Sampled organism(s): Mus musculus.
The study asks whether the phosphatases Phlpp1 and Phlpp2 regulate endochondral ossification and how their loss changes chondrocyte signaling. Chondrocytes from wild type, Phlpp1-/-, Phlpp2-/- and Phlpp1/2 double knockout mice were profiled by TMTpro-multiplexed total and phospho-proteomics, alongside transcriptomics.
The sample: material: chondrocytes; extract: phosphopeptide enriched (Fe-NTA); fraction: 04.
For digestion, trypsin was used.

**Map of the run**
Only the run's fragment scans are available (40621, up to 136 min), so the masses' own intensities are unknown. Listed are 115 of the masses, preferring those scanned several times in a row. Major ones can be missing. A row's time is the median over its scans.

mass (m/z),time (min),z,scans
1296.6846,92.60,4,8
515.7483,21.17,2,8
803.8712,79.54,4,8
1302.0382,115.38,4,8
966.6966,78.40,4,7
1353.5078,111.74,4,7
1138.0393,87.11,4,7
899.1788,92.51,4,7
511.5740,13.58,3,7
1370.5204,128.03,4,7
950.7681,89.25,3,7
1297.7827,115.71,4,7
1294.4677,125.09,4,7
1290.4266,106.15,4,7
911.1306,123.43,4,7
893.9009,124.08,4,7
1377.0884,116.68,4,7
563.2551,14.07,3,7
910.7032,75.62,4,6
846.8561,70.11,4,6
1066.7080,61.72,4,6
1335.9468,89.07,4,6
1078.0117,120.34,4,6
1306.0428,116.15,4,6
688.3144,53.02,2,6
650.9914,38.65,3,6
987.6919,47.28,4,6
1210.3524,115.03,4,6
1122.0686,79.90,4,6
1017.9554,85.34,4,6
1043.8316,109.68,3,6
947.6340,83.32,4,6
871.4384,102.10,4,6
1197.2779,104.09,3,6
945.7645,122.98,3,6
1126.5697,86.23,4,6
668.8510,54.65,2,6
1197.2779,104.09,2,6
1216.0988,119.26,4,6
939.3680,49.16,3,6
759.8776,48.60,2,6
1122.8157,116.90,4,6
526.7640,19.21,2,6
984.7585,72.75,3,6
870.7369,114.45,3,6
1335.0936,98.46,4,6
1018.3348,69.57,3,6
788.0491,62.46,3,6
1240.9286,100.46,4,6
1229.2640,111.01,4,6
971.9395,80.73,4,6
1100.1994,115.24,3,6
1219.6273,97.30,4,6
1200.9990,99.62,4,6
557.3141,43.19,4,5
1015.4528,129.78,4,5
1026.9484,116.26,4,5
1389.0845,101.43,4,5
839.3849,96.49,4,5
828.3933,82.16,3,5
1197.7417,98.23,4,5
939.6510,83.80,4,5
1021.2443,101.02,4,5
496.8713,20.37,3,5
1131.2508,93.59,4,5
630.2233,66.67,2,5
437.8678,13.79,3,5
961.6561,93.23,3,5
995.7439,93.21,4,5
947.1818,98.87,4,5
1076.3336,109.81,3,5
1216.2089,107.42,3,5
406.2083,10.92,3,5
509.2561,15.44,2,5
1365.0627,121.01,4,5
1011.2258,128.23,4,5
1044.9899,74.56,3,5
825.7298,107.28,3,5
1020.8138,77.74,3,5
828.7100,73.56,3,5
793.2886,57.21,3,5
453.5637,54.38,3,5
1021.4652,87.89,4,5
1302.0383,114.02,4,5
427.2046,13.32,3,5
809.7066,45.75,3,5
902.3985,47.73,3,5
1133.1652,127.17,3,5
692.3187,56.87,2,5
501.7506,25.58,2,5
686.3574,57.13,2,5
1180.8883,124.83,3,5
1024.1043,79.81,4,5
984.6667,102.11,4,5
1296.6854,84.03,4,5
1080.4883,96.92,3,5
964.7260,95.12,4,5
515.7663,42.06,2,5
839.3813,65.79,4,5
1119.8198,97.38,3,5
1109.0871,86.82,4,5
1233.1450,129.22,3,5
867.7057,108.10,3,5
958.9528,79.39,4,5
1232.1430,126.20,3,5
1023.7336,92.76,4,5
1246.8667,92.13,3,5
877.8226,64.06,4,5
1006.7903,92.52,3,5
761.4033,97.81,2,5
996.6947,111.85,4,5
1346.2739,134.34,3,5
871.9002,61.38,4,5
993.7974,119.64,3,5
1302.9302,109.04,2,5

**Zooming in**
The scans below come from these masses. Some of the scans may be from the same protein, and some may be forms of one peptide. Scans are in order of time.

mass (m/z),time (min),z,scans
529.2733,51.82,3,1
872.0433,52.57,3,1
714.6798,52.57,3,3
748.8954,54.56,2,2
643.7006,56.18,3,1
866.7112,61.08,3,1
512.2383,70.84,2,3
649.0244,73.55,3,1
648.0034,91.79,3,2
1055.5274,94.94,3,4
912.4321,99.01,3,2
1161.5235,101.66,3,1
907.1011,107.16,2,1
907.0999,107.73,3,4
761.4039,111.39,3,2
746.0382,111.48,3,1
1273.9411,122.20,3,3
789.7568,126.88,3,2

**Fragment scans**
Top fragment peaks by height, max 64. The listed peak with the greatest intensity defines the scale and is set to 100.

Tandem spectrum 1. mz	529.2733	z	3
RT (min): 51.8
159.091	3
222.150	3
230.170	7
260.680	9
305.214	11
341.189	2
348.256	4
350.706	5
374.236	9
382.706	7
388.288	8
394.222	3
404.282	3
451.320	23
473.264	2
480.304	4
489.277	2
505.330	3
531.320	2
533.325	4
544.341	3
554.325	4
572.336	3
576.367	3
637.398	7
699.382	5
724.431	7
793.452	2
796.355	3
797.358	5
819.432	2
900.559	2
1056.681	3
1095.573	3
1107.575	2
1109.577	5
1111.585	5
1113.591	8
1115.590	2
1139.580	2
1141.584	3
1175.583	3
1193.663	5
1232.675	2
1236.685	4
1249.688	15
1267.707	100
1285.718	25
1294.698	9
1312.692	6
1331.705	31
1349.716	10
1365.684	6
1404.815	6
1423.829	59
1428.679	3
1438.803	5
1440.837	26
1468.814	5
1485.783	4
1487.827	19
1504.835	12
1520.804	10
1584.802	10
Fragment matches: y1 at 451.32; y2 at 637.40; y3 at 724.43; y4-H3PO4 at 793.45; b2-NH3 at 531.32; b4-H3PO4²⁺ at 382.71; W immonium at 159.09; whole tag at 305.21
Candidate: [TMTpro]-RSM[Oxidation]S[Phospho]SWK[TMTpro]
Probability: 85%
Other candidates: anything else [15%]

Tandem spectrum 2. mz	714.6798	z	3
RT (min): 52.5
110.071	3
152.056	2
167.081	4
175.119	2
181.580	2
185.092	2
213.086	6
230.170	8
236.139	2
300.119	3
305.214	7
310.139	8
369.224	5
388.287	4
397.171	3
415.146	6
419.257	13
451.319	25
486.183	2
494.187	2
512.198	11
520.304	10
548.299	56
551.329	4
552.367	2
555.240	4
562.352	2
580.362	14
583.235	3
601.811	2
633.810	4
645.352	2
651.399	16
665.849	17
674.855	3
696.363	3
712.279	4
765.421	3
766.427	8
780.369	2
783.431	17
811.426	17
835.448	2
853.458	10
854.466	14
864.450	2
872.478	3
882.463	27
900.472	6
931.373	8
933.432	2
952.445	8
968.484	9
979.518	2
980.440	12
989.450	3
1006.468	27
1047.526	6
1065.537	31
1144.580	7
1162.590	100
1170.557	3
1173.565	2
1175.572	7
Fragment matches: y1 at 451.32; y2 at 580.36; y3 at 651.40; y4 at 766.43; y5 at 853.46; y6 at 968.48; y7 at 1065.54; y8 at 1162.59; y10²⁺ at 665.85; b1 at 419.26; b2 at 548.30; b3 at 645.35; b6 at 980.44; y2-H2O at 562.35; y5-H2O at 835.45; y7-H2O at 1047.53; y8-H2O at 1144.58; b5-H3PO4 at 811.43; b6-H3PO4 at 882.46; b7-H3PO4 at 979.52; a2 at 520.30; a6 at 952.45; internal PD-CO at 185.09; internal PD at 213.09; internal PDS at 300.12; internal PPD at 310.14; internal PPDS at 397.17; internal PDSD at 415.15; internal PDSDA at 486.18; internal PPDSD at 512.20; internal PPDSDA at 583.24; whole tag at 305.21
Candidate: [TMTpro]-NEPS[Phospho]PAPPDSDAEK[TMTpro]
Probability: 99%

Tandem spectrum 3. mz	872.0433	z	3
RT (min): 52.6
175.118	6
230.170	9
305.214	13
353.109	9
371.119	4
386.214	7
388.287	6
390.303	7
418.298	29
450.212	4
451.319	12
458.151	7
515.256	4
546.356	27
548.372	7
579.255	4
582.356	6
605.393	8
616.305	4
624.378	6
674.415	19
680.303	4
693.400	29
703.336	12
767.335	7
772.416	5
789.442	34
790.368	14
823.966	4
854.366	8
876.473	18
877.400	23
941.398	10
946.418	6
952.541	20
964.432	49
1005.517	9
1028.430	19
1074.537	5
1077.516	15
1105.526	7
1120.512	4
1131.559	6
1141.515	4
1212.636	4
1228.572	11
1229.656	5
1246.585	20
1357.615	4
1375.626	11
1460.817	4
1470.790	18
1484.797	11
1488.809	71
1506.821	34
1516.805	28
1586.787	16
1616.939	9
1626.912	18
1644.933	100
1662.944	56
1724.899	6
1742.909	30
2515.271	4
Fragment matches: y1 at 175.12; y3 at 450.21; y4 at 579.26; y5 at 680.30; y6 at 767.34; y7 at 854.37; y8 at 941.40; y9 at 1028.43; y10 at 1141.52; b1 at 418.30; b2 at 546.36; b3 at 674.42; b4 at 789.44; b5 at 876.47; b6 at 1005.52; y3-CH4SO at 386.21; y4-CH4SO at 515.26; y5-CH4SO at 616.31; y6-CH4SO at 703.34; y7-CH4SO at 790.37; y8-CH4SO at 877.40; y9-CH4SO at 964.43; y10-CH4SO at 1077.52; b4-NH3 at 772.42; b7-H3PO4 at 1074.54; b8-H3PO4 at 1131.56; b9-H3PO4 at 1246.59; b10-H3PO4 at 1375.63; a1 at 390.30; whole tag at 305.21
Candidate: [TMTpro]-IQQDSES[Phospho]GDELSSSSTEQM[Oxidation]R
Probability: 99%

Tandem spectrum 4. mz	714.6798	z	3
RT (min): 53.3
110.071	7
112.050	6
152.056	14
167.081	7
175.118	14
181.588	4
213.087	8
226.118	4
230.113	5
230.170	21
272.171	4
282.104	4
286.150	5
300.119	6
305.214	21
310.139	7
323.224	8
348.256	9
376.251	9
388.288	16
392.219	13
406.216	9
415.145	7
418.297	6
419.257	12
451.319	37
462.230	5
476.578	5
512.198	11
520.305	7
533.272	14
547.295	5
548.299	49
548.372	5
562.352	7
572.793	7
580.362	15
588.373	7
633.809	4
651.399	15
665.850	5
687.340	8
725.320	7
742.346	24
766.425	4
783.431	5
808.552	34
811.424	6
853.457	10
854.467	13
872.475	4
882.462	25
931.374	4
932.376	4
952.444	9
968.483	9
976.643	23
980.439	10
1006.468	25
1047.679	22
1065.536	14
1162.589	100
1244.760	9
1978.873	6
The same precursor as scan 2. The peaks in common include that scan's y2, y3, y4, y5, y6, y7, y8 and y10²⁺.
Fragment matches: y1 at 451.32; y2 at 580.36; y3 at 651.40; y4 at 766.43; y5 at 853.46; y6 at 968.48; y7 at 1065.54; y7²⁺ at 533.27; y8 at 1162.59; y10²⁺ at 665.85; b1 at 419.26; b2 at 548.30; b6 at 980.44; y2-H2O at 562.35; y8-H2O²⁺ at 572.79; b5-H3PO4 at 811.42; b6-H3PO4 at 882.46; a2 at 520.31; a6 at 952.44; internal PD at 213.09; internal PDS at 300.12; internal PPD at 310.14; internal PDSD at 415.15; internal PPDSD at 512.20; whole tag at 305.21
Candidate: [TMTpro]-NEPS[Phospho]PAPPDSDAEK[TMTpro]
Probability: 99%

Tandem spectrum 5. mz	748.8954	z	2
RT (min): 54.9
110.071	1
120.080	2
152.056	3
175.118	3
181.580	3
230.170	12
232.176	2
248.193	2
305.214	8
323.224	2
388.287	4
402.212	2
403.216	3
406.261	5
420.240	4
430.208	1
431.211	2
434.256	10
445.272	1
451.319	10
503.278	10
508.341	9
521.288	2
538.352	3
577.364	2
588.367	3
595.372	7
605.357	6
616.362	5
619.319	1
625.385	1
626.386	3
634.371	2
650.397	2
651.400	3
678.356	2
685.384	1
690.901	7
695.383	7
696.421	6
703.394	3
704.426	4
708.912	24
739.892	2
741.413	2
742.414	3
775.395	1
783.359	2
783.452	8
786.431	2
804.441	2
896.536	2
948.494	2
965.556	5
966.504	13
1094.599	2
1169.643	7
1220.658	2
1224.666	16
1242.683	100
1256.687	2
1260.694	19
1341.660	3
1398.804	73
Fragment matches: y1 at 451.32; y2 at 508.34; y3 at 595.37; y4 at 696.42; y5 at 783.45; y6 at 896.54; b1 at 434.26; y3-H2O at 577.36; y7-H3PO4 at 965.56; b2-H3PO4 at 503.28; b3-H3PO4 at 616.36; b4-H3PO4 at 703.39; b4-H2O at 783.36; b5-H3PO4 at 804.44; b7-H3PO4 at 948.49; a1 at 406.26; precursor-H2O²⁺ at 739.89; whole tag at 305.21
Candidate: [TMTpro]-ES[Phospho]LSTSGK[TMTpro]
Probability: 95%

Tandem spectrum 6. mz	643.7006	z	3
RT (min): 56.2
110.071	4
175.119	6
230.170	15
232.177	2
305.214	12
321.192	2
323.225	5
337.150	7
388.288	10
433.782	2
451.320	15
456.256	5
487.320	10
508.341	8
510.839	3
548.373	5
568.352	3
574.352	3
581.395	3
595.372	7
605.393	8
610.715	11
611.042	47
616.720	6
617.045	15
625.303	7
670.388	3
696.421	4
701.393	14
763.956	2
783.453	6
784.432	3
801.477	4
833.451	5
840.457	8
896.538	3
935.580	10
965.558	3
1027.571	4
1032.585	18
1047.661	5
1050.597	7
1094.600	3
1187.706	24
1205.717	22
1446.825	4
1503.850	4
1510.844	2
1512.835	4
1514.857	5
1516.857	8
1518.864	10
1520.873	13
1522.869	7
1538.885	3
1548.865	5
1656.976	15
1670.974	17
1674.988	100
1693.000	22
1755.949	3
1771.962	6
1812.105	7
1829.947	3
Compared with scan 5, the neutral mass is about 432.30 Da heavier. Shared peaks include scan 5's y1, y2, y3, y4, y5 and y6.
Fragment matches: y1 at 451.32; y2 at 508.34; y3 at 595.37; y4 at 696.42; y5 at 783.45; y6 at 896.54; b2²⁺ at 433.78; y7-H3PO4 at 965.56; y8-H3PO4 at 1094.60; b3-H3PO4 at 935.58; b5-H3PO4²⁺ at 568.35; precursor-H3PO4³⁺ at 611.04; whole tag at 305.21
Candidate: [TMTpro]-K[TMTpro]ES[Phospho]LSTSGK[TMTpro]
Probability: 99%

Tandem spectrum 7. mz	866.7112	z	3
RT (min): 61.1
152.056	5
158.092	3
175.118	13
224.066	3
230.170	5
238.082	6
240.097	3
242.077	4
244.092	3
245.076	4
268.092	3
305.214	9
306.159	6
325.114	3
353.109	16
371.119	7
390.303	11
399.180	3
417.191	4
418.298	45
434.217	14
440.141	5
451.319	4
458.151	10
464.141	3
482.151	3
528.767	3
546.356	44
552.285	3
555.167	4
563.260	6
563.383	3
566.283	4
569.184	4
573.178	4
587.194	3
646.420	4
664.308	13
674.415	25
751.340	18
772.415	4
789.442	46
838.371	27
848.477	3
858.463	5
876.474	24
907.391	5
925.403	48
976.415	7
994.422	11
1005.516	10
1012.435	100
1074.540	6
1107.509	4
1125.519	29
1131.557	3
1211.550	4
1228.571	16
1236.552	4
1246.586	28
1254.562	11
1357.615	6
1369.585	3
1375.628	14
Compared with scan 3, the neutral mass is about 16.00 Da lighter. Recurring here: scan 3's b1, b2, b3, b4, b5, b6 and y1. Shifted by that mass: that scan's y3 to 434.22, y4 to 563.26, y5 to 664.31, y6 to 751.34, y7 to 838.37.
Fragment matches: y1 at 175.12; y2 at 306.16; y3 at 434.22; y4 at 563.26; y5 at 664.31; y6 at 751.34; y7 at 838.37; y8 at 925.40; y9 at 1012.44; y10 at 1125.52; y11 at 1254.56; y12 at 1369.59; b1 at 418.30; b2 at 546.36; b3 at 674.42; b4 at 789.44; b5 at 876.47; b6 at 1005.52; y1-NH3 at 158.09; y3-NH3 at 417.19; y8-H2O at 907.39; y9-H2O at 994.42; y10-H2O at 1107.51; y11-H2O at 1236.55; b4-NH3 at 772.42; b5-H2O at 858.46; b7-H3PO4 at 1074.54; b8-H3PO4 at 1131.56; b9-H3PO4 at 1246.59; b10-H3PO4 at 1375.63; a1 at 390.30; a3 at 646.42; a5 at 848.48; internal QD at 244.09; internal DE at 245.08; whole tag at 305.21
Candidate: [TMTpro]-IQQDSES[Phospho]GDELSSSSTEQMR
Probability: 99%

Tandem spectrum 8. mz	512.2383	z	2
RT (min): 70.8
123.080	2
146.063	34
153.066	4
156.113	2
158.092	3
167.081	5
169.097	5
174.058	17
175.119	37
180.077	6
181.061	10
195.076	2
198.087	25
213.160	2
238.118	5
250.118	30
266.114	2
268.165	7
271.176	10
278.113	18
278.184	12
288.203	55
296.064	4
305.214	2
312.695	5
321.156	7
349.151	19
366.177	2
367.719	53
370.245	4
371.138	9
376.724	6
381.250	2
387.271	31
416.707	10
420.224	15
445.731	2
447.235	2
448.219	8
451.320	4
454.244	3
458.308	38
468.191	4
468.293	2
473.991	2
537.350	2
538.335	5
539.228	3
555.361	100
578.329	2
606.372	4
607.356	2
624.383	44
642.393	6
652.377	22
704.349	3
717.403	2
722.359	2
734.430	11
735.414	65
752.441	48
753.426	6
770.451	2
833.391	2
Fragment matches: y1 at 175.12; y2 at 288.20; y3 at 387.27; y4 at 458.31; y5 at 555.36; y5²⁺ at 278.18; y6 at 722.36; b1 at 174.06; y1-NH3 at 158.09; y2-NH3 at 271.18; y3-NH3 at 370.25; y5-NH3 at 538.34; y6-H3PO4 at 624.38; y6-H2O at 704.35; y6-H3PO4²⁺ at 312.70; y7-H3PO4 at 752.44; y7-NH3 at 833.39; y7-H3PO4²⁺ at 376.72; y7-H2O²⁺ at 416.71; b3-H3PO4 at 371.14; b4-H3PO4 at 468.19; b5-H3PO4 at 539.23; a1 at 146.06; internal PA at 169.10; internal VL at 213.16; internal PAV at 268.17; internal QS[Phospho] at 296.06; internal PAVL at 381.25
Candidate: [Acetyl]-MQS[Phospho]PAVLR
Probability: 99%

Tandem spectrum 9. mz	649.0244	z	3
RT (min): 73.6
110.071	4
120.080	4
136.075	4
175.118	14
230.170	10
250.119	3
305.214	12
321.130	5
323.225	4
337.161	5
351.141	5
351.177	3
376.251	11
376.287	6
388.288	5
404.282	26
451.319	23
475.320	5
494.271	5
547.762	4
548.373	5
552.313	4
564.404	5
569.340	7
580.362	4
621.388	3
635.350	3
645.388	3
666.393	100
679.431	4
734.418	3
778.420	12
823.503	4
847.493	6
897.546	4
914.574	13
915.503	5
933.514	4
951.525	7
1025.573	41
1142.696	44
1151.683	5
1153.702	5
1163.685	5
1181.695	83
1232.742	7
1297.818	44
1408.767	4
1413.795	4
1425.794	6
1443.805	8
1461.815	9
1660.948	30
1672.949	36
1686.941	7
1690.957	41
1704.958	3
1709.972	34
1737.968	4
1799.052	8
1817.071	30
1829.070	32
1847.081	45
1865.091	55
Fragment matches: y1 at 175.12; y5 at 569.34; y6 at 666.39; b1 at 404.28; b4 at 645.39; b6 at 914.57; y5-NH3 at 552.31; y9-H3PO4 at 933.51; y14-H3PO4 at 1443.81; b6-NH3 at 897.55; b9-H3PO4 at 1181.70; a1 at 376.29; whole tag at 305.21
Candidate: [TMTpro]-VPGSLRPST[Phospho]PPPLSR
Probability: 65%
Other candidates: [TMTpro]-VPGSLRPS[Phospho]TPPPLSR [20%]
Same sequence; the site is what is uncertain.

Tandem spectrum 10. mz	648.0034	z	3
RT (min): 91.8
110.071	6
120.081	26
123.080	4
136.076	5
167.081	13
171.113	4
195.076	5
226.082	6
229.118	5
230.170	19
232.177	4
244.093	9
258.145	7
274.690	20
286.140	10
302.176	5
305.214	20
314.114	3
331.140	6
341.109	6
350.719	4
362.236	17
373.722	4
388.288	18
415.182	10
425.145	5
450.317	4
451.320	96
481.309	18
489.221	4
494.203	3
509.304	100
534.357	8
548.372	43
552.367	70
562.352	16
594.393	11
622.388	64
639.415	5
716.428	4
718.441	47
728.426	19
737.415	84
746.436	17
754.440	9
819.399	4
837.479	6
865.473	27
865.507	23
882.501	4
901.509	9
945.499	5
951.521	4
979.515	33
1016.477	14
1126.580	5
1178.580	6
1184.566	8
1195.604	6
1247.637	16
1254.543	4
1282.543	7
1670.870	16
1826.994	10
Fragment matches: y1 at 451.32; y2 at 552.37; b1 at 362.24; b2 at 509.30; b3 at 622.39; b4 at 737.42; b5 at 865.47; b6 at 979.52; b7 at 1126.58; y2-H2O at 534.36; y4-H3PO4 at 718.44; y5-H3PO4 at 865.51; b8-H3PO4 at 1195.60; a2 at 481.31; a3 at 594.39; a5 at 837.48; a6 at 951.52; internal ID at 229.12; internal DQ at 244.09; F immonium at 120.08; whole tag at 305.21
Candidate: [TMTpro]-GFIDQNFS[Phospho]PTK[TMTpro]
Probability: 98%

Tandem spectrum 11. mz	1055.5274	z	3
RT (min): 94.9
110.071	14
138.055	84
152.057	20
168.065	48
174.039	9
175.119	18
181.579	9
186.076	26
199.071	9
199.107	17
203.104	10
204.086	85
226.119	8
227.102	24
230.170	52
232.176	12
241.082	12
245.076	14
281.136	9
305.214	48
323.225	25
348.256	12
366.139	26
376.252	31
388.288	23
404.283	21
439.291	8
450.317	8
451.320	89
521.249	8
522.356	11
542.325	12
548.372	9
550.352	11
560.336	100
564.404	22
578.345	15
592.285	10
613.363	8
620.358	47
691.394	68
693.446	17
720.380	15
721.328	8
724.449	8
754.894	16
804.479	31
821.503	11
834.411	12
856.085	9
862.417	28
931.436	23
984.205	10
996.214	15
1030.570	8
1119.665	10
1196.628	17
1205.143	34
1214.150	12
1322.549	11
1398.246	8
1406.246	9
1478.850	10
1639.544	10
Fragment matches: y1 at 451.32; y2 at 564.40; y3 at 693.45; y4 at 821.50; y7 at 1119.67; y7²⁺ at 560.34; b1 at 376.25; b3 at 578.35; b11²⁺ at 720.38; y4-NH3 at 804.48; b12-H3PO4²⁺ at 754.89; a1 at 348.26; a3 at 550.35; whole tag at 305.21
Candidate: [TMTpro]-ATTPPNQGRPDS[Phospho]PVY[Phospho]ANLQELK[TMTpro]
Probability: 85%
Other candidates: anything else [15%]

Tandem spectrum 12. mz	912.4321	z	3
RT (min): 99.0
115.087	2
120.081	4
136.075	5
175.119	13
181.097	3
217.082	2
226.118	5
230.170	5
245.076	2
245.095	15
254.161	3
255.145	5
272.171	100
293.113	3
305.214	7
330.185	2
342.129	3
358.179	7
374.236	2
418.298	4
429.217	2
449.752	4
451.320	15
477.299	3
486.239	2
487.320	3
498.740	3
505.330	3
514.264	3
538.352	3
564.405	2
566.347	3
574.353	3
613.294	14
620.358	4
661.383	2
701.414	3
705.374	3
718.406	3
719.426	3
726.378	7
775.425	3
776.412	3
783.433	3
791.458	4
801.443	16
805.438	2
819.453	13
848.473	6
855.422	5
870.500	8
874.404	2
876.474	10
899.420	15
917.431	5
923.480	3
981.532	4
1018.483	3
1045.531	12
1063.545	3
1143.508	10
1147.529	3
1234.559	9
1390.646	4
Fragment matches: y1 at 175.12; y2 at 272.17; y5 at 613.29; y6 at 726.38; y7 at 855.42; y8 at 1018.48; y9 at 1147.53; y10 at 1234.56; y12 at 1390.65; b1 at 418.30; b2 at 505.33; b6 at 917.43; y2-H2O at 254.16; y2-NH3 at 255.15; b2-H2O at 487.32; b3-H3PO4 at 574.35; b4-H3PO4 at 661.38; b5-H3PO4 at 718.41; b6-H3PO4 at 819.45; b6-H2O at 899.42; b8-H3PO4 at 1063.55; b8-H2O at 1143.51; internal SE at 217.08; internal ED at 245.08; internal PM[Oxidation] at 245.10; internal EY at 293.11; internal PED at 342.13; internal PM[Oxidation]L at 358.18; internal PM[Oxidation]LA at 429.22; internal PM[Oxidation]LAG at 486.24; Y immonium at 136.08; whole tag at 305.21
Candidate: [TMTpro]-LSS[Phospho]SGTPM[Oxidation]LAGVSEYELPEDPR
Probability: 60%
Other candidates: [TMTpro]-LSSS[Phospho]GTPM[Oxidation]LAGVSEYELPEDPR [35%]
Same sequence; the site is what is uncertain.

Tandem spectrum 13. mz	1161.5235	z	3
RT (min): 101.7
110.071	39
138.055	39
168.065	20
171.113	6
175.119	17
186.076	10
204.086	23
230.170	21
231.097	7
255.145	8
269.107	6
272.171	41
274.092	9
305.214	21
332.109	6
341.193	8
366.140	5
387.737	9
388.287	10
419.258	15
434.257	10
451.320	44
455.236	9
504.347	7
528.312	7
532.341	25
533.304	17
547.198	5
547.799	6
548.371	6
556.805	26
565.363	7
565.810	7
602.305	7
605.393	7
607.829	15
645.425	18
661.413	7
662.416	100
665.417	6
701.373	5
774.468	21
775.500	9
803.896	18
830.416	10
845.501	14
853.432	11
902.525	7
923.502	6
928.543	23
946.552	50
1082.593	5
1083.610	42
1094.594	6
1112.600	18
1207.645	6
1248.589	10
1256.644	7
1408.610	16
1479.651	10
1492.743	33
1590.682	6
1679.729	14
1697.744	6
Fragment matches: y1 at 175.12; y2 at 272.17; b1 at 419.26; b2 at 532.34; b3 at 645.43; b4 at 774.47; b5 at 845.50; b6 at 946.55; b7 at 1083.61; b8²⁺ at 607.83; b10 at 1492.74; b11²⁺ at 803.90; b12²⁺ at 853.43; y2-NH3 at 255.15; y3-H3PO4 at 341.19; y4-H3PO4 at 455.24; y5-H3PO4 at 602.31; y6-H3PO4 at 701.37; y7-H3PO4 at 830.42; y11-H3PO4 at 1248.59; y12-H3PO4 at 1408.61; y13-H3PO4 at 1479.65; y15-H3PO4 at 1679.73; b6-H2O at 928.54; b7-H2O²⁺ at 533.30; a2 at 504.35; internal VA at 171.11; internal TE at 231.10; internal HM at 269.11; internal HMYD at 547.20; H immonium at 110.07; whole tag at 305.21
Candidate: [TMTpro]-NIIEATHMYDNVAEAC[Carbamidomethyl]STTEEVFNS[Phospho]PR
Probability: 99%

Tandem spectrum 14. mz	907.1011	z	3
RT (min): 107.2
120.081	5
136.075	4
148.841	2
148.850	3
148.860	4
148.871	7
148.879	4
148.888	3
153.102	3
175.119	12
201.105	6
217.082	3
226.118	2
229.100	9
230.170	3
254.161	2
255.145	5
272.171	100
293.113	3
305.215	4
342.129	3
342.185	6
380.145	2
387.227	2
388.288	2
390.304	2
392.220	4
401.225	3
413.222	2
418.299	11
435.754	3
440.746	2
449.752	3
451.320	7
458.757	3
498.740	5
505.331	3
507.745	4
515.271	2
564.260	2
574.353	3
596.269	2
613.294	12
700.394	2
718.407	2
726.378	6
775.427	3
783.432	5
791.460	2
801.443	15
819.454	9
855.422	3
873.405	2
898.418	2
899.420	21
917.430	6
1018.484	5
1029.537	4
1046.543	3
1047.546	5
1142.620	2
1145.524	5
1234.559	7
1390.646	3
Fragment matches: y1 at 175.12; y2 at 272.17; y5 at 613.29; y6 at 726.38; y7 at 855.42; y8 at 1018.48; y10 at 1234.56; y12 at 1390.65; b1 at 418.30; b2 at 505.33; b6 at 917.43; b8 at 1145.52; y2-H2O at 254.16; y2-NH3 at 255.15; y5-NH3 at 596.27; b3-H3PO4 at 574.35; b5-H3PO4 at 718.41; b6-H3PO4 at 819.45; b6-H2O at 899.42; b8-H3PO4 at 1047.55; a1 at 390.30; internal PM-CO at 201.11; internal SE at 217.08; internal PM at 229.10; internal EY at 293.11; internal PED at 342.13; internal PML at 342.19; internal SEY at 380.15; internal PMLA at 413.22; Y immonium at 136.08; whole tag at 305.22
Candidate: [TMTpro]-LSS[Phospho]SGTPMLAGVSEYELPEDPR
Probability: 60%
Other candidates: [TMTpro]-LSSS[Phospho]GTPMLAGVSEYELPEDPR [35%]
Same sequence; the site is what is uncertain.

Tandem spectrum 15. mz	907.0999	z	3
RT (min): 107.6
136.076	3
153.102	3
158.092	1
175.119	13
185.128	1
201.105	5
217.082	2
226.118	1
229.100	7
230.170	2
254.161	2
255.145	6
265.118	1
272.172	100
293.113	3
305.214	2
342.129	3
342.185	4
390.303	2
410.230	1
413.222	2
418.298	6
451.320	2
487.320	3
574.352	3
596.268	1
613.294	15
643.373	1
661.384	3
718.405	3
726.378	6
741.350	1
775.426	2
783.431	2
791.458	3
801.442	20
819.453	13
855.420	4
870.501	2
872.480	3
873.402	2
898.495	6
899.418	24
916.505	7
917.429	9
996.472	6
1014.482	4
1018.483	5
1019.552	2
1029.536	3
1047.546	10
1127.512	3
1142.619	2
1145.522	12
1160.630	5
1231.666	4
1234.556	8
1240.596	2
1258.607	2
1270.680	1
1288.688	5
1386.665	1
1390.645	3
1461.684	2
Fragment matches: y1 at 175.12; y2 at 272.17; y5 at 613.29; y6 at 726.38; y7 at 855.42; y8 at 1018.48; y10 at 1234.56; y12 at 1390.65; y13 at 1461.68; b1 at 418.30; b6 at 917.43; b7 at 1014.48; b8 at 1145.52; b9 at 1258.61; b11 at 1386.67; y1-NH3 at 158.09; y2-H2O at 254.16; y2-NH3 at 255.15; y5-NH3 at 596.27; b2-H3PO4 at 487.32; b3-H3PO4 at 574.35; b4-H3PO4 at 661.38; b4-H2O at 741.35; b5-H3PO4 at 718.41; b6-H3PO4 at 819.45; b6-H2O at 899.42; b7-H3PO4 at 916.51; b7-H2O at 996.47; b8-H3PO4 at 1047.55; b8-H2O at 1127.51; b9-H3PO4 at 1160.63; b9-H2O at 1240.60; b10-H3PO4 at 1231.67; b11-H3PO4 at 1288.69; a1 at 390.30; internal LA at 185.13; internal PM-CO at 201.11; internal SE at 217.08; internal PM at 229.10; internal EY-CO at 265.12; internal EY at 293.11; internal PED at 342.13; internal PML at 342.19; internal PMLA at 413.22; Y immonium at 136.08; whole tag at 305.21
Candidate: [TMTpro]-LS[Phospho]SSGTPMLAGVSEYELPEDPR
Probability: 60%
Other candidates: [TMTpro]-LSS[Phospho]SGTPMLAGVSEYELPEDPR [20%]; [TMTpro]-LSSS[Phospho]GTPMLAGVSEYELPEDPR [15%]
Same sequence; the site is what is uncertain.

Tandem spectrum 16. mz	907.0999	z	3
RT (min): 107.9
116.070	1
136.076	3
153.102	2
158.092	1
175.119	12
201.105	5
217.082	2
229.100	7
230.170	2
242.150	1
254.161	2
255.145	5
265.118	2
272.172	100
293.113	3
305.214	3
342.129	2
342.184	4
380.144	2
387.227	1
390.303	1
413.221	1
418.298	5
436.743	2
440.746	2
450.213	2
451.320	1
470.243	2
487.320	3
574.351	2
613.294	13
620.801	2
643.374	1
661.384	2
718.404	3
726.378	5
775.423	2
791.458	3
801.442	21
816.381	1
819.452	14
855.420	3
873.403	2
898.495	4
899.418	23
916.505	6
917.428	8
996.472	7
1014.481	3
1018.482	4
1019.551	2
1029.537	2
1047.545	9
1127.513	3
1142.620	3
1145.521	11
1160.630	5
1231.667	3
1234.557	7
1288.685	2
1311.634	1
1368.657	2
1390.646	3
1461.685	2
Fragment matches: y1 at 175.12; y2 at 272.17; y5 at 613.29; y6 at 726.38; y7 at 855.42; y8 at 1018.48; y10 at 1234.56; y12 at 1390.65; y13 at 1461.69; b1 at 418.30; b5 at 816.38; b6 at 917.43; b7 at 1014.48; b8 at 1145.52; y1-NH3 at 158.09; y2-H2O at 254.16; y2-NH3 at 255.15; b2-H3PO4 at 487.32; b3-H3PO4 at 574.35; b4-H3PO4 at 661.38; b5-H3PO4 at 718.40; b6-H3PO4 at 819.45; b6-H2O at 899.42; b7-H3PO4 at 916.51; b7-H2O at 996.47; b8-H3PO4 at 1047.55; b8-H2O at 1127.51; b9-H3PO4 at 1160.63; b10-H3PO4 at 1231.67; b10-H2O at 1311.63; b11-H3PO4 at 1288.69; b11-H2O at 1368.66; a1 at 390.30; internal PM-CO at 201.11; internal SE at 217.08; internal PM at 229.10; internal LAG at 242.15; internal EY-CO at 265.12; internal EY at 293.11; internal PED at 342.13; internal PML at 342.18; internal SEY at 380.14; internal PMLA at 413.22; internal PMLAG at 470.24; Y immonium at 136.08; whole tag at 305.21
Candidate: [TMTpro]-LS[Phospho]SSGTPMLAGVSEYELPEDPR
Probability: 50%
Other candidates: [TMTpro]-LSS[Phospho]SGTPMLAGVSEYELPEDPR [30%]; [TMTpro]-LSSS[Phospho]GTPMLAGVSEYELPEDPR [15%]
Same sequence; the site is what is uncertain.

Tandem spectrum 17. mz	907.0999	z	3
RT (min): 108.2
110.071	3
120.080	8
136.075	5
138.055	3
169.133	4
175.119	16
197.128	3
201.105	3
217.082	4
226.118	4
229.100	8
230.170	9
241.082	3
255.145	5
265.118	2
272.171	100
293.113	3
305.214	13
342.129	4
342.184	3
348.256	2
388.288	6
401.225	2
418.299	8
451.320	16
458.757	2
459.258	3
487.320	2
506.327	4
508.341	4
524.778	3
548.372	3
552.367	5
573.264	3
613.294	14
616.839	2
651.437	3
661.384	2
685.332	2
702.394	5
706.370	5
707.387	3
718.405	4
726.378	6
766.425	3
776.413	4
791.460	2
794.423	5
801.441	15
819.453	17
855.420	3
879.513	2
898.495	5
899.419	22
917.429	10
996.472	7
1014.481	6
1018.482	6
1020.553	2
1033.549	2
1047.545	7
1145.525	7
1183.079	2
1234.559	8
Fragment matches: y1 at 175.12; y2 at 272.17; y5 at 613.29; y6 at 726.38; y7 at 855.42; y8 at 1018.48; y10 at 1234.56; b1 at 418.30; b6 at 917.43; b7 at 1014.48; b8 at 1145.53; y2-NH3 at 255.15; b2-H3PO4 at 487.32; b4-H3PO4 at 661.38; b5-H3PO4 at 718.41; b6-H3PO4 at 819.45; b6-H2O at 899.42; b7-H2O at 996.47; b8-H3PO4 at 1047.55; internal PM-CO at 201.11; internal SE at 217.08; internal PM at 229.10; internal EY-CO at 265.12; internal EY at 293.11; internal PED at 342.13; internal PML at 342.18; Y immonium at 136.08; whole tag at 305.21
Candidate: [TMTpro]-LS[Phospho]SSGTPMLAGVSEYELPEDPR
Probability: 45%
Other candidates: [TMTpro]-LSSS[Phospho]GTPMLAGVSEYELPEDPR [25%]; [TMTpro]-LSS[Phospho]SGTPMLAGVSEYELPEDPR [25%]
Same sequence; the site is what is uncertain.

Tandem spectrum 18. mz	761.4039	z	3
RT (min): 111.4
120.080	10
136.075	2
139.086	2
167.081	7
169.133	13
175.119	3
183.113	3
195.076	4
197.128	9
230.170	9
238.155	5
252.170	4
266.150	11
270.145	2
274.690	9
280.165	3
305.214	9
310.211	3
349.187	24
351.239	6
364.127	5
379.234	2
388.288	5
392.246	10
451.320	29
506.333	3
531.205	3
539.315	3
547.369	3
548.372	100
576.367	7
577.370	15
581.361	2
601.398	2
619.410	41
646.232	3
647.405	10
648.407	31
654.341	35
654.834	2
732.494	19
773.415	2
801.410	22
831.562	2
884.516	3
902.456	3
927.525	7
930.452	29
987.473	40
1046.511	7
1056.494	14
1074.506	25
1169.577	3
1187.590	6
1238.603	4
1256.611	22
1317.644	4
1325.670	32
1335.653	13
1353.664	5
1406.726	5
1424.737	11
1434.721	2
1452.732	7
Fragment matches: y1 at 451.32; y2 at 548.37; y2²⁺ at 274.69; y3 at 619.41; y3²⁺ at 310.21; y4 at 732.49; y5 at 831.56; b1 at 392.25; b2 at 539.32; b3 at 654.34; b4 at 801.41; b5 at 930.45; b6 at 987.47; b7 at 1074.51; b8 at 1187.59; y3-H2O at 601.40; b7-H2O at 1056.49; b8-H2O at 1169.58; b9-H3PO4 at 1256.61; b10-H3PO4 at 1353.66; b11-H3PO4 at 1452.73; a4 at 773.42; a5 at 902.46; a7 at 1046.51; internal PV-CO at 169.13; internal PV at 197.13; internal S[Phospho]PV at 364.13; F immonium at 120.08; whole tag at 305.21
Candidate: [TMTpro]-SFDFEGSLS[Phospho]PVIAPK[TMTpro]
Probability: 99%

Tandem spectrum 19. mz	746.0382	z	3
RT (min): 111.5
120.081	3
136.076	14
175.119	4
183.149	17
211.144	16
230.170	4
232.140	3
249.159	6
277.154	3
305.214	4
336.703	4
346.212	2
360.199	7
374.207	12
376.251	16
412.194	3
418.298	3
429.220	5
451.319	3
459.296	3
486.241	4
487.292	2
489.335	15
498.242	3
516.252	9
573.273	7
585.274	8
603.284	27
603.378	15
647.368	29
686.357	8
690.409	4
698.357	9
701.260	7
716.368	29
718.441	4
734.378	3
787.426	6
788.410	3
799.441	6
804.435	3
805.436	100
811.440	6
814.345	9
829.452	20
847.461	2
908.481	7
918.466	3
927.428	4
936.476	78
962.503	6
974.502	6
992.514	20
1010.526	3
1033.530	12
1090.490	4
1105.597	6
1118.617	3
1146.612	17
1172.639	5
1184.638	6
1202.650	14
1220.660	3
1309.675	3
Fragment matches: y1 at 175.12; y2 at 232.14; y3 at 360.20; y6 at 701.26; y7 at 814.35; y8 at 927.43; y9 at 1090.49; b1 at 376.25; b2 at 489.34; b3 at 603.38; b4 at 690.41; b5 at 805.44; b6 at 936.48; b7 at 1033.53; b8 at 1146.61; b9 at 1309.68; y4-H3PO4 at 429.22; y5-H3PO4 at 516.25; y6-H3PO4 at 603.28; y7-H3PO4 at 716.37; y8-H3PO4 at 829.45; y9-H3PO4 at 992.51; y10-H3PO4 at 1105.60; y11-H3PO4 at 1202.65; b5-H2O at 787.43; b5-NH3 at 788.41; b6-H2O at 918.47; a6 at 908.48; a8 at 1118.62; internal PL-CO at 183.15; internal PL at 211.14; internal LY-CO at 249.16; internal LY at 277.15; internal PLY at 374.21; internal PLYI at 487.29; Y immonium at 136.08; whole tag at 305.21
Candidate: [TMTpro]-ALNSDMPLYILSSS[Phospho]QGR
Probability: 90%
Other candidates: [TMTpro]-ALNSDMPLYILSS[Phospho]SQGR [5%]
Same sequence; the site is what is uncertain.

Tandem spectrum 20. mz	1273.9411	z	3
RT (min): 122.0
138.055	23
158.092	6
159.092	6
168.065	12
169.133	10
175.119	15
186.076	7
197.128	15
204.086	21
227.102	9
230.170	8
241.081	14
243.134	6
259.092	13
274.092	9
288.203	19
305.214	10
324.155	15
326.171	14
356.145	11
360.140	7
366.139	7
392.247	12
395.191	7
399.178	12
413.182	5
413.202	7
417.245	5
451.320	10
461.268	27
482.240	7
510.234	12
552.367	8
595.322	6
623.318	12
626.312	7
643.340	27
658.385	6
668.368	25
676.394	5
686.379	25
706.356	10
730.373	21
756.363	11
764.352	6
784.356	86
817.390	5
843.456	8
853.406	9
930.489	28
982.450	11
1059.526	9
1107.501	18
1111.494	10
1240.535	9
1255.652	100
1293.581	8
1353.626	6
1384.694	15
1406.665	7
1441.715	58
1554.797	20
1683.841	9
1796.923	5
Fragment matches: y1 at 175.12; y2 at 288.20; y3 at 417.25; y5 at 643.34; y6 at 730.37; y7 at 843.46; y8 at 930.49; y9 at 1059.53; y11 at 1255.65; y12 at 1384.69; y13 at 1441.72; y14 at 1554.80; y15 at 1683.84; y16 at 1796.92; b1 at 392.25; b4 at 784.36; b7 at 1107.50; b8 at 1293.58; b9 at 1406.67; y1-NH3 at 158.09; y5-NH3 at 626.31; b2-H3PO4 at 461.27; b4-H3PO4 at 686.38; a4 at 756.36; internal PV-CO at 169.13; internal PV at 197.13; internal PE at 227.10; internal EE-H2O at 241.08; internal EL at 243.13; internal EE at 259.09; internal PPE at 324.16; internal EPV at 326.17; internal PEE at 356.15; internal TEE at 360.14; internal PEW at 413.18; internal PVES at 413.20; internal PPEW at 510.23; internal PPEWL at 623.32; W immonium at 159.09; whole tag at 305.21
Candidate: [TMTpro]-SS[Phospho]PQPPEWLTEEEELELGEPVESLSPEELR
Probability: 99%

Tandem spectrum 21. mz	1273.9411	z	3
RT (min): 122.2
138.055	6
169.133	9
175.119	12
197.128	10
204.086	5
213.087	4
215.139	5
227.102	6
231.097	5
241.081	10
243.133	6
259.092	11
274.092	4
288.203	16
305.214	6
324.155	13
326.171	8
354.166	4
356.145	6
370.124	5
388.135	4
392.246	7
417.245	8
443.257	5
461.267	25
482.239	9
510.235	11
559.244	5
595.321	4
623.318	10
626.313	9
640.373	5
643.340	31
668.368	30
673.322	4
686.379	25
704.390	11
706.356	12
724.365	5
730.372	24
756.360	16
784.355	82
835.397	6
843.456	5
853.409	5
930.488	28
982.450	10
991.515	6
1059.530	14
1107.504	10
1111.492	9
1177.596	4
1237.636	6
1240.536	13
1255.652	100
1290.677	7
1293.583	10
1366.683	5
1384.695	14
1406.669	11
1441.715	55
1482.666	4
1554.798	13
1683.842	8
Same precursor as scan 20 and at about the same time. The peaks in common include that scan's y7, y8, y9, y11, y12, y13, y14 and y15.
Fragment matches: y1 at 175.12; y2 at 288.20; y3 at 417.25; y5 at 643.34; y6 at 730.37; y7 at 843.46; y8 at 930.49; y9 at 1059.53; y11 at 1255.65; y12 at 1384.70; y13 at 1441.72; y14 at 1554.80; y15 at 1683.84; b1 at 392.25; b2 at 559.24; b4 at 784.36; b7 at 1107.50; b8 at 1293.58; b9 at 1406.67; y5-NH3 at 626.31; y11-H2O at 1237.64; y12-H2O at 1366.68; b2-H3PO4 at 461.27; b4-H3PO4 at 686.38; a4 at 756.36; internal PV-CO at 169.13; internal PV at 197.13; internal TE-H2O at 213.09; internal LT at 215.14; internal PE at 227.10; internal TE at 231.10; internal EE-H2O at 241.08; internal EL at 243.13; internal EE at 259.09; internal PPE at 324.16; internal EPV at 326.17; internal PEE at 356.15; internal EEE-H2O at 370.12; internal EEE at 388.14; internal PPEW at 510.24; internal PPEWL at 623.32; internal PPEWLT at 724.37; whole tag at 305.21
Candidate: [TMTpro]-SS[Phospho]PQPPEWLTEEEELELGEPVESLSPEELR
Probability: 98%

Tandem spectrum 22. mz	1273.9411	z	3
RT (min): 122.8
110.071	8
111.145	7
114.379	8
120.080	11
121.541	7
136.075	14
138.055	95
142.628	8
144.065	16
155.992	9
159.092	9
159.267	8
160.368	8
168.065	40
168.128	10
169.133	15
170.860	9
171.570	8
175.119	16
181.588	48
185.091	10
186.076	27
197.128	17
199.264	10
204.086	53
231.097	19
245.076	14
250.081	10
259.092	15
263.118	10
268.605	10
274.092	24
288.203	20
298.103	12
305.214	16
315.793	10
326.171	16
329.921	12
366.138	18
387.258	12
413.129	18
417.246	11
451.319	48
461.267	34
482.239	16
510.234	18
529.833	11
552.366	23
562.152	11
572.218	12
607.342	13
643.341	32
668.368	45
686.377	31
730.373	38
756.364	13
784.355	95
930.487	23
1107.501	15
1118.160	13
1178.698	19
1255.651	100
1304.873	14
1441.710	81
Same precursor as scan 20. Shared peaks include scan 20's y1, y2, y3, y5, y6, y8, y11 and y13.
Fragment matches: y1 at 175.12; y2 at 288.20; y3 at 417.25; y5 at 643.34; y6 at 730.37; y8 at 930.49; y11 at 1255.65; y13 at 1441.71; b4 at 784.36; b7 at 1107.50; b2-H3PO4 at 461.27; b4-H3PO4 at 686.38; a4 at 756.36; internal EPV at 326.17; internal PPEW at 510.23; W immonium at 159.09; whole tag at 305.21
Candidate: [TMTpro]-SS[Phospho]PQPPEWLTEEEELELGEPVESLSPEELR
Probability: 80%
Other candidates: [TMTpro]-S[Phospho]SPQPPEWLTEEEELELGEPVESLSPEELR [5%]
Same sequence; the site is what is uncertain.

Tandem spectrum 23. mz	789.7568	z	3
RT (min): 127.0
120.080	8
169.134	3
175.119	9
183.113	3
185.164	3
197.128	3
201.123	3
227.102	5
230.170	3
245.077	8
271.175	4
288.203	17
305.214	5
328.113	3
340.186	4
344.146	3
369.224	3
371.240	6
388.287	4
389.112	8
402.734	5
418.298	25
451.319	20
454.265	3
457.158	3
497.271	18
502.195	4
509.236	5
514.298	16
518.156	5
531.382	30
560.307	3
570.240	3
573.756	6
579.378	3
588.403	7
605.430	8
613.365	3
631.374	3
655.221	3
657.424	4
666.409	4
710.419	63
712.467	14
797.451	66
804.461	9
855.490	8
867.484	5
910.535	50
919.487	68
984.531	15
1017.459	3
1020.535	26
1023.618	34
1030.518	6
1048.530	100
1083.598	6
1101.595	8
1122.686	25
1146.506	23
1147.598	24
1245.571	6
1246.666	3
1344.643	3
Fragment matches: y1 at 175.12; y2 at 288.20; y4 at 514.30; y5 at 613.37; y6 at 710.42; y7 at 797.45; y8 at 910.54; y9 at 1023.62; y10 at 1122.69; b1 at 418.30; b2 at 531.38; b3 at 588.40; b6 at 1017.46; b7 at 1146.51; b8 at 1245.57; b9 at 1344.64; y2-NH3 at 271.18; y4-NH3 at 497.27; b4-H3PO4 at 657.42; b5-H3PO4 at 804.46; b6-H3PO4 at 919.49; b7-H3PO4 at 1048.53; b8-H3PO4 at 1147.60; b9-H3PO4 at 1246.67; internal PV-CO at 169.13; internal LS-H2O at 183.11; internal PV at 197.13; internal LS at 201.12; internal PE at 227.10; internal DE at 245.08; internal PEL at 340.19; internal DEV at 344.15; whole tag at 305.21
Candidate: [TMTpro]-LLGS[Phospho]M[Oxidation]DEVVLLSPVPELR
Probability: 99%

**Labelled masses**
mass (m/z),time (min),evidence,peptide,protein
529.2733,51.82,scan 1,[TMTpro]-RSM[Oxidation]S[Phospho]SWK[TMTpro],Prkg2
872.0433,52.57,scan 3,[TMTpro]-IQQDSES[Phospho]GDELSSSSTEQM[Oxidation]R,Arhgap12
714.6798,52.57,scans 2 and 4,[TMTpro]-NEPS[Phospho]PAPPDSDAEK[TMTpro],Smg8
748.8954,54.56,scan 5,[TMTpro]-ES[Phospho]LSTSGK[TMTpro],Rreb1
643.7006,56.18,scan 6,[TMTpro]-K[TMTpro]ES[Phospho]LSTSGK[TMTpro],Rreb1
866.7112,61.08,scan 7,[TMTpro]-IQQDSES[Phospho]GDELSSSSTEQMR,Arhgap12
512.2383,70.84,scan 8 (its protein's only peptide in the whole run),[Acetyl]-MQS[Phospho]PAVLR,Hs1bp3 (rests on one peptide)
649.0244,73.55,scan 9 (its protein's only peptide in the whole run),[TMTpro]-VPGSLRPST[Phospho]PPPLSR (site uncertain),Trio (or a close relative) (rests on one peptide)
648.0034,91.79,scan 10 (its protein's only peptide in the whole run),[TMTpro]-GFIDQNFS[Phospho]PTK[TMTpro],Tfdp2 (rests on one peptide)
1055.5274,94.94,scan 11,[TMTpro]-ATTPPNQGRPDS[Phospho]PVY[Phospho]ANLQELK[TMTpro],Arhgap12
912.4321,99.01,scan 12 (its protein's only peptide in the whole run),[TMTpro]-LSS[Phospho]SGTPM[Oxidation]LAGVSEYELPEDPR (site uncertain),Fgfr1 (rests on one peptide)
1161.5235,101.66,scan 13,[TMTpro]-NIIEATHMYDNVAEAC[Carbamidomethyl]STTEEVFNS[Phospho]PR,Arhgap35
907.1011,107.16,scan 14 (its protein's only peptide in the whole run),[TMTpro]-LSS[Phospho]SGTPMLAGVSEYELPEDPR (site uncertain),Fgfr1 (rests on one peptide)
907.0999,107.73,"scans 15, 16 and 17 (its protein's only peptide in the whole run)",[TMTpro]-LS[Phospho]SSGTPMLAGVSEYELPEDPR (site uncertain),Fgfr1 (rests on one peptide)
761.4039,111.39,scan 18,[TMTpro]-SFDFEGSLS[Phospho]PVIAPK[TMTpro],Anapc1
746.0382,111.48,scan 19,[TMTpro]-ALNSDMPLYILSSS[Phospho]QGR (site uncertain),Smg8
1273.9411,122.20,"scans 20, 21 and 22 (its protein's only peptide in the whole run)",[TMTpro]-SS[Phospho]PQPPEWLTEEEELELGEPVESLSPEELR,Il17ra (rests on one peptide)
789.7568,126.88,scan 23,[TMTpro]-LLGS[Phospho]M[Oxidation]DEVVLLSPVPELR,Anapc1

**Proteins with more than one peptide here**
- Scans 2, 4 and 19: 2 peptides of Nonsense-mediated mRNA decay factor SMG8 (Smg8, Q8VE18). These scans cover residues 665-678 and 882-898 of its 991 residues.
- Scans 3, 7 and 11: 2 peptides of Rho GTPase-activating protein 12 (Arhgap12, Q8C0D4). These scans cover residues 207-248 of its 838 residues.
- Scans 5 and 6: 2 peptides of Ras-responsive element-binding protein 1 (Rreb1, Q3UH06). These scans cover residues 1627-1635 of its 1700 residues.
- Scans 18 and 23: 2 peptides of Anaphase-promoting complex subunit 1 (Anapc1, P53995). These scans cover residues 544-561 and 680-694 of its 1944 residues.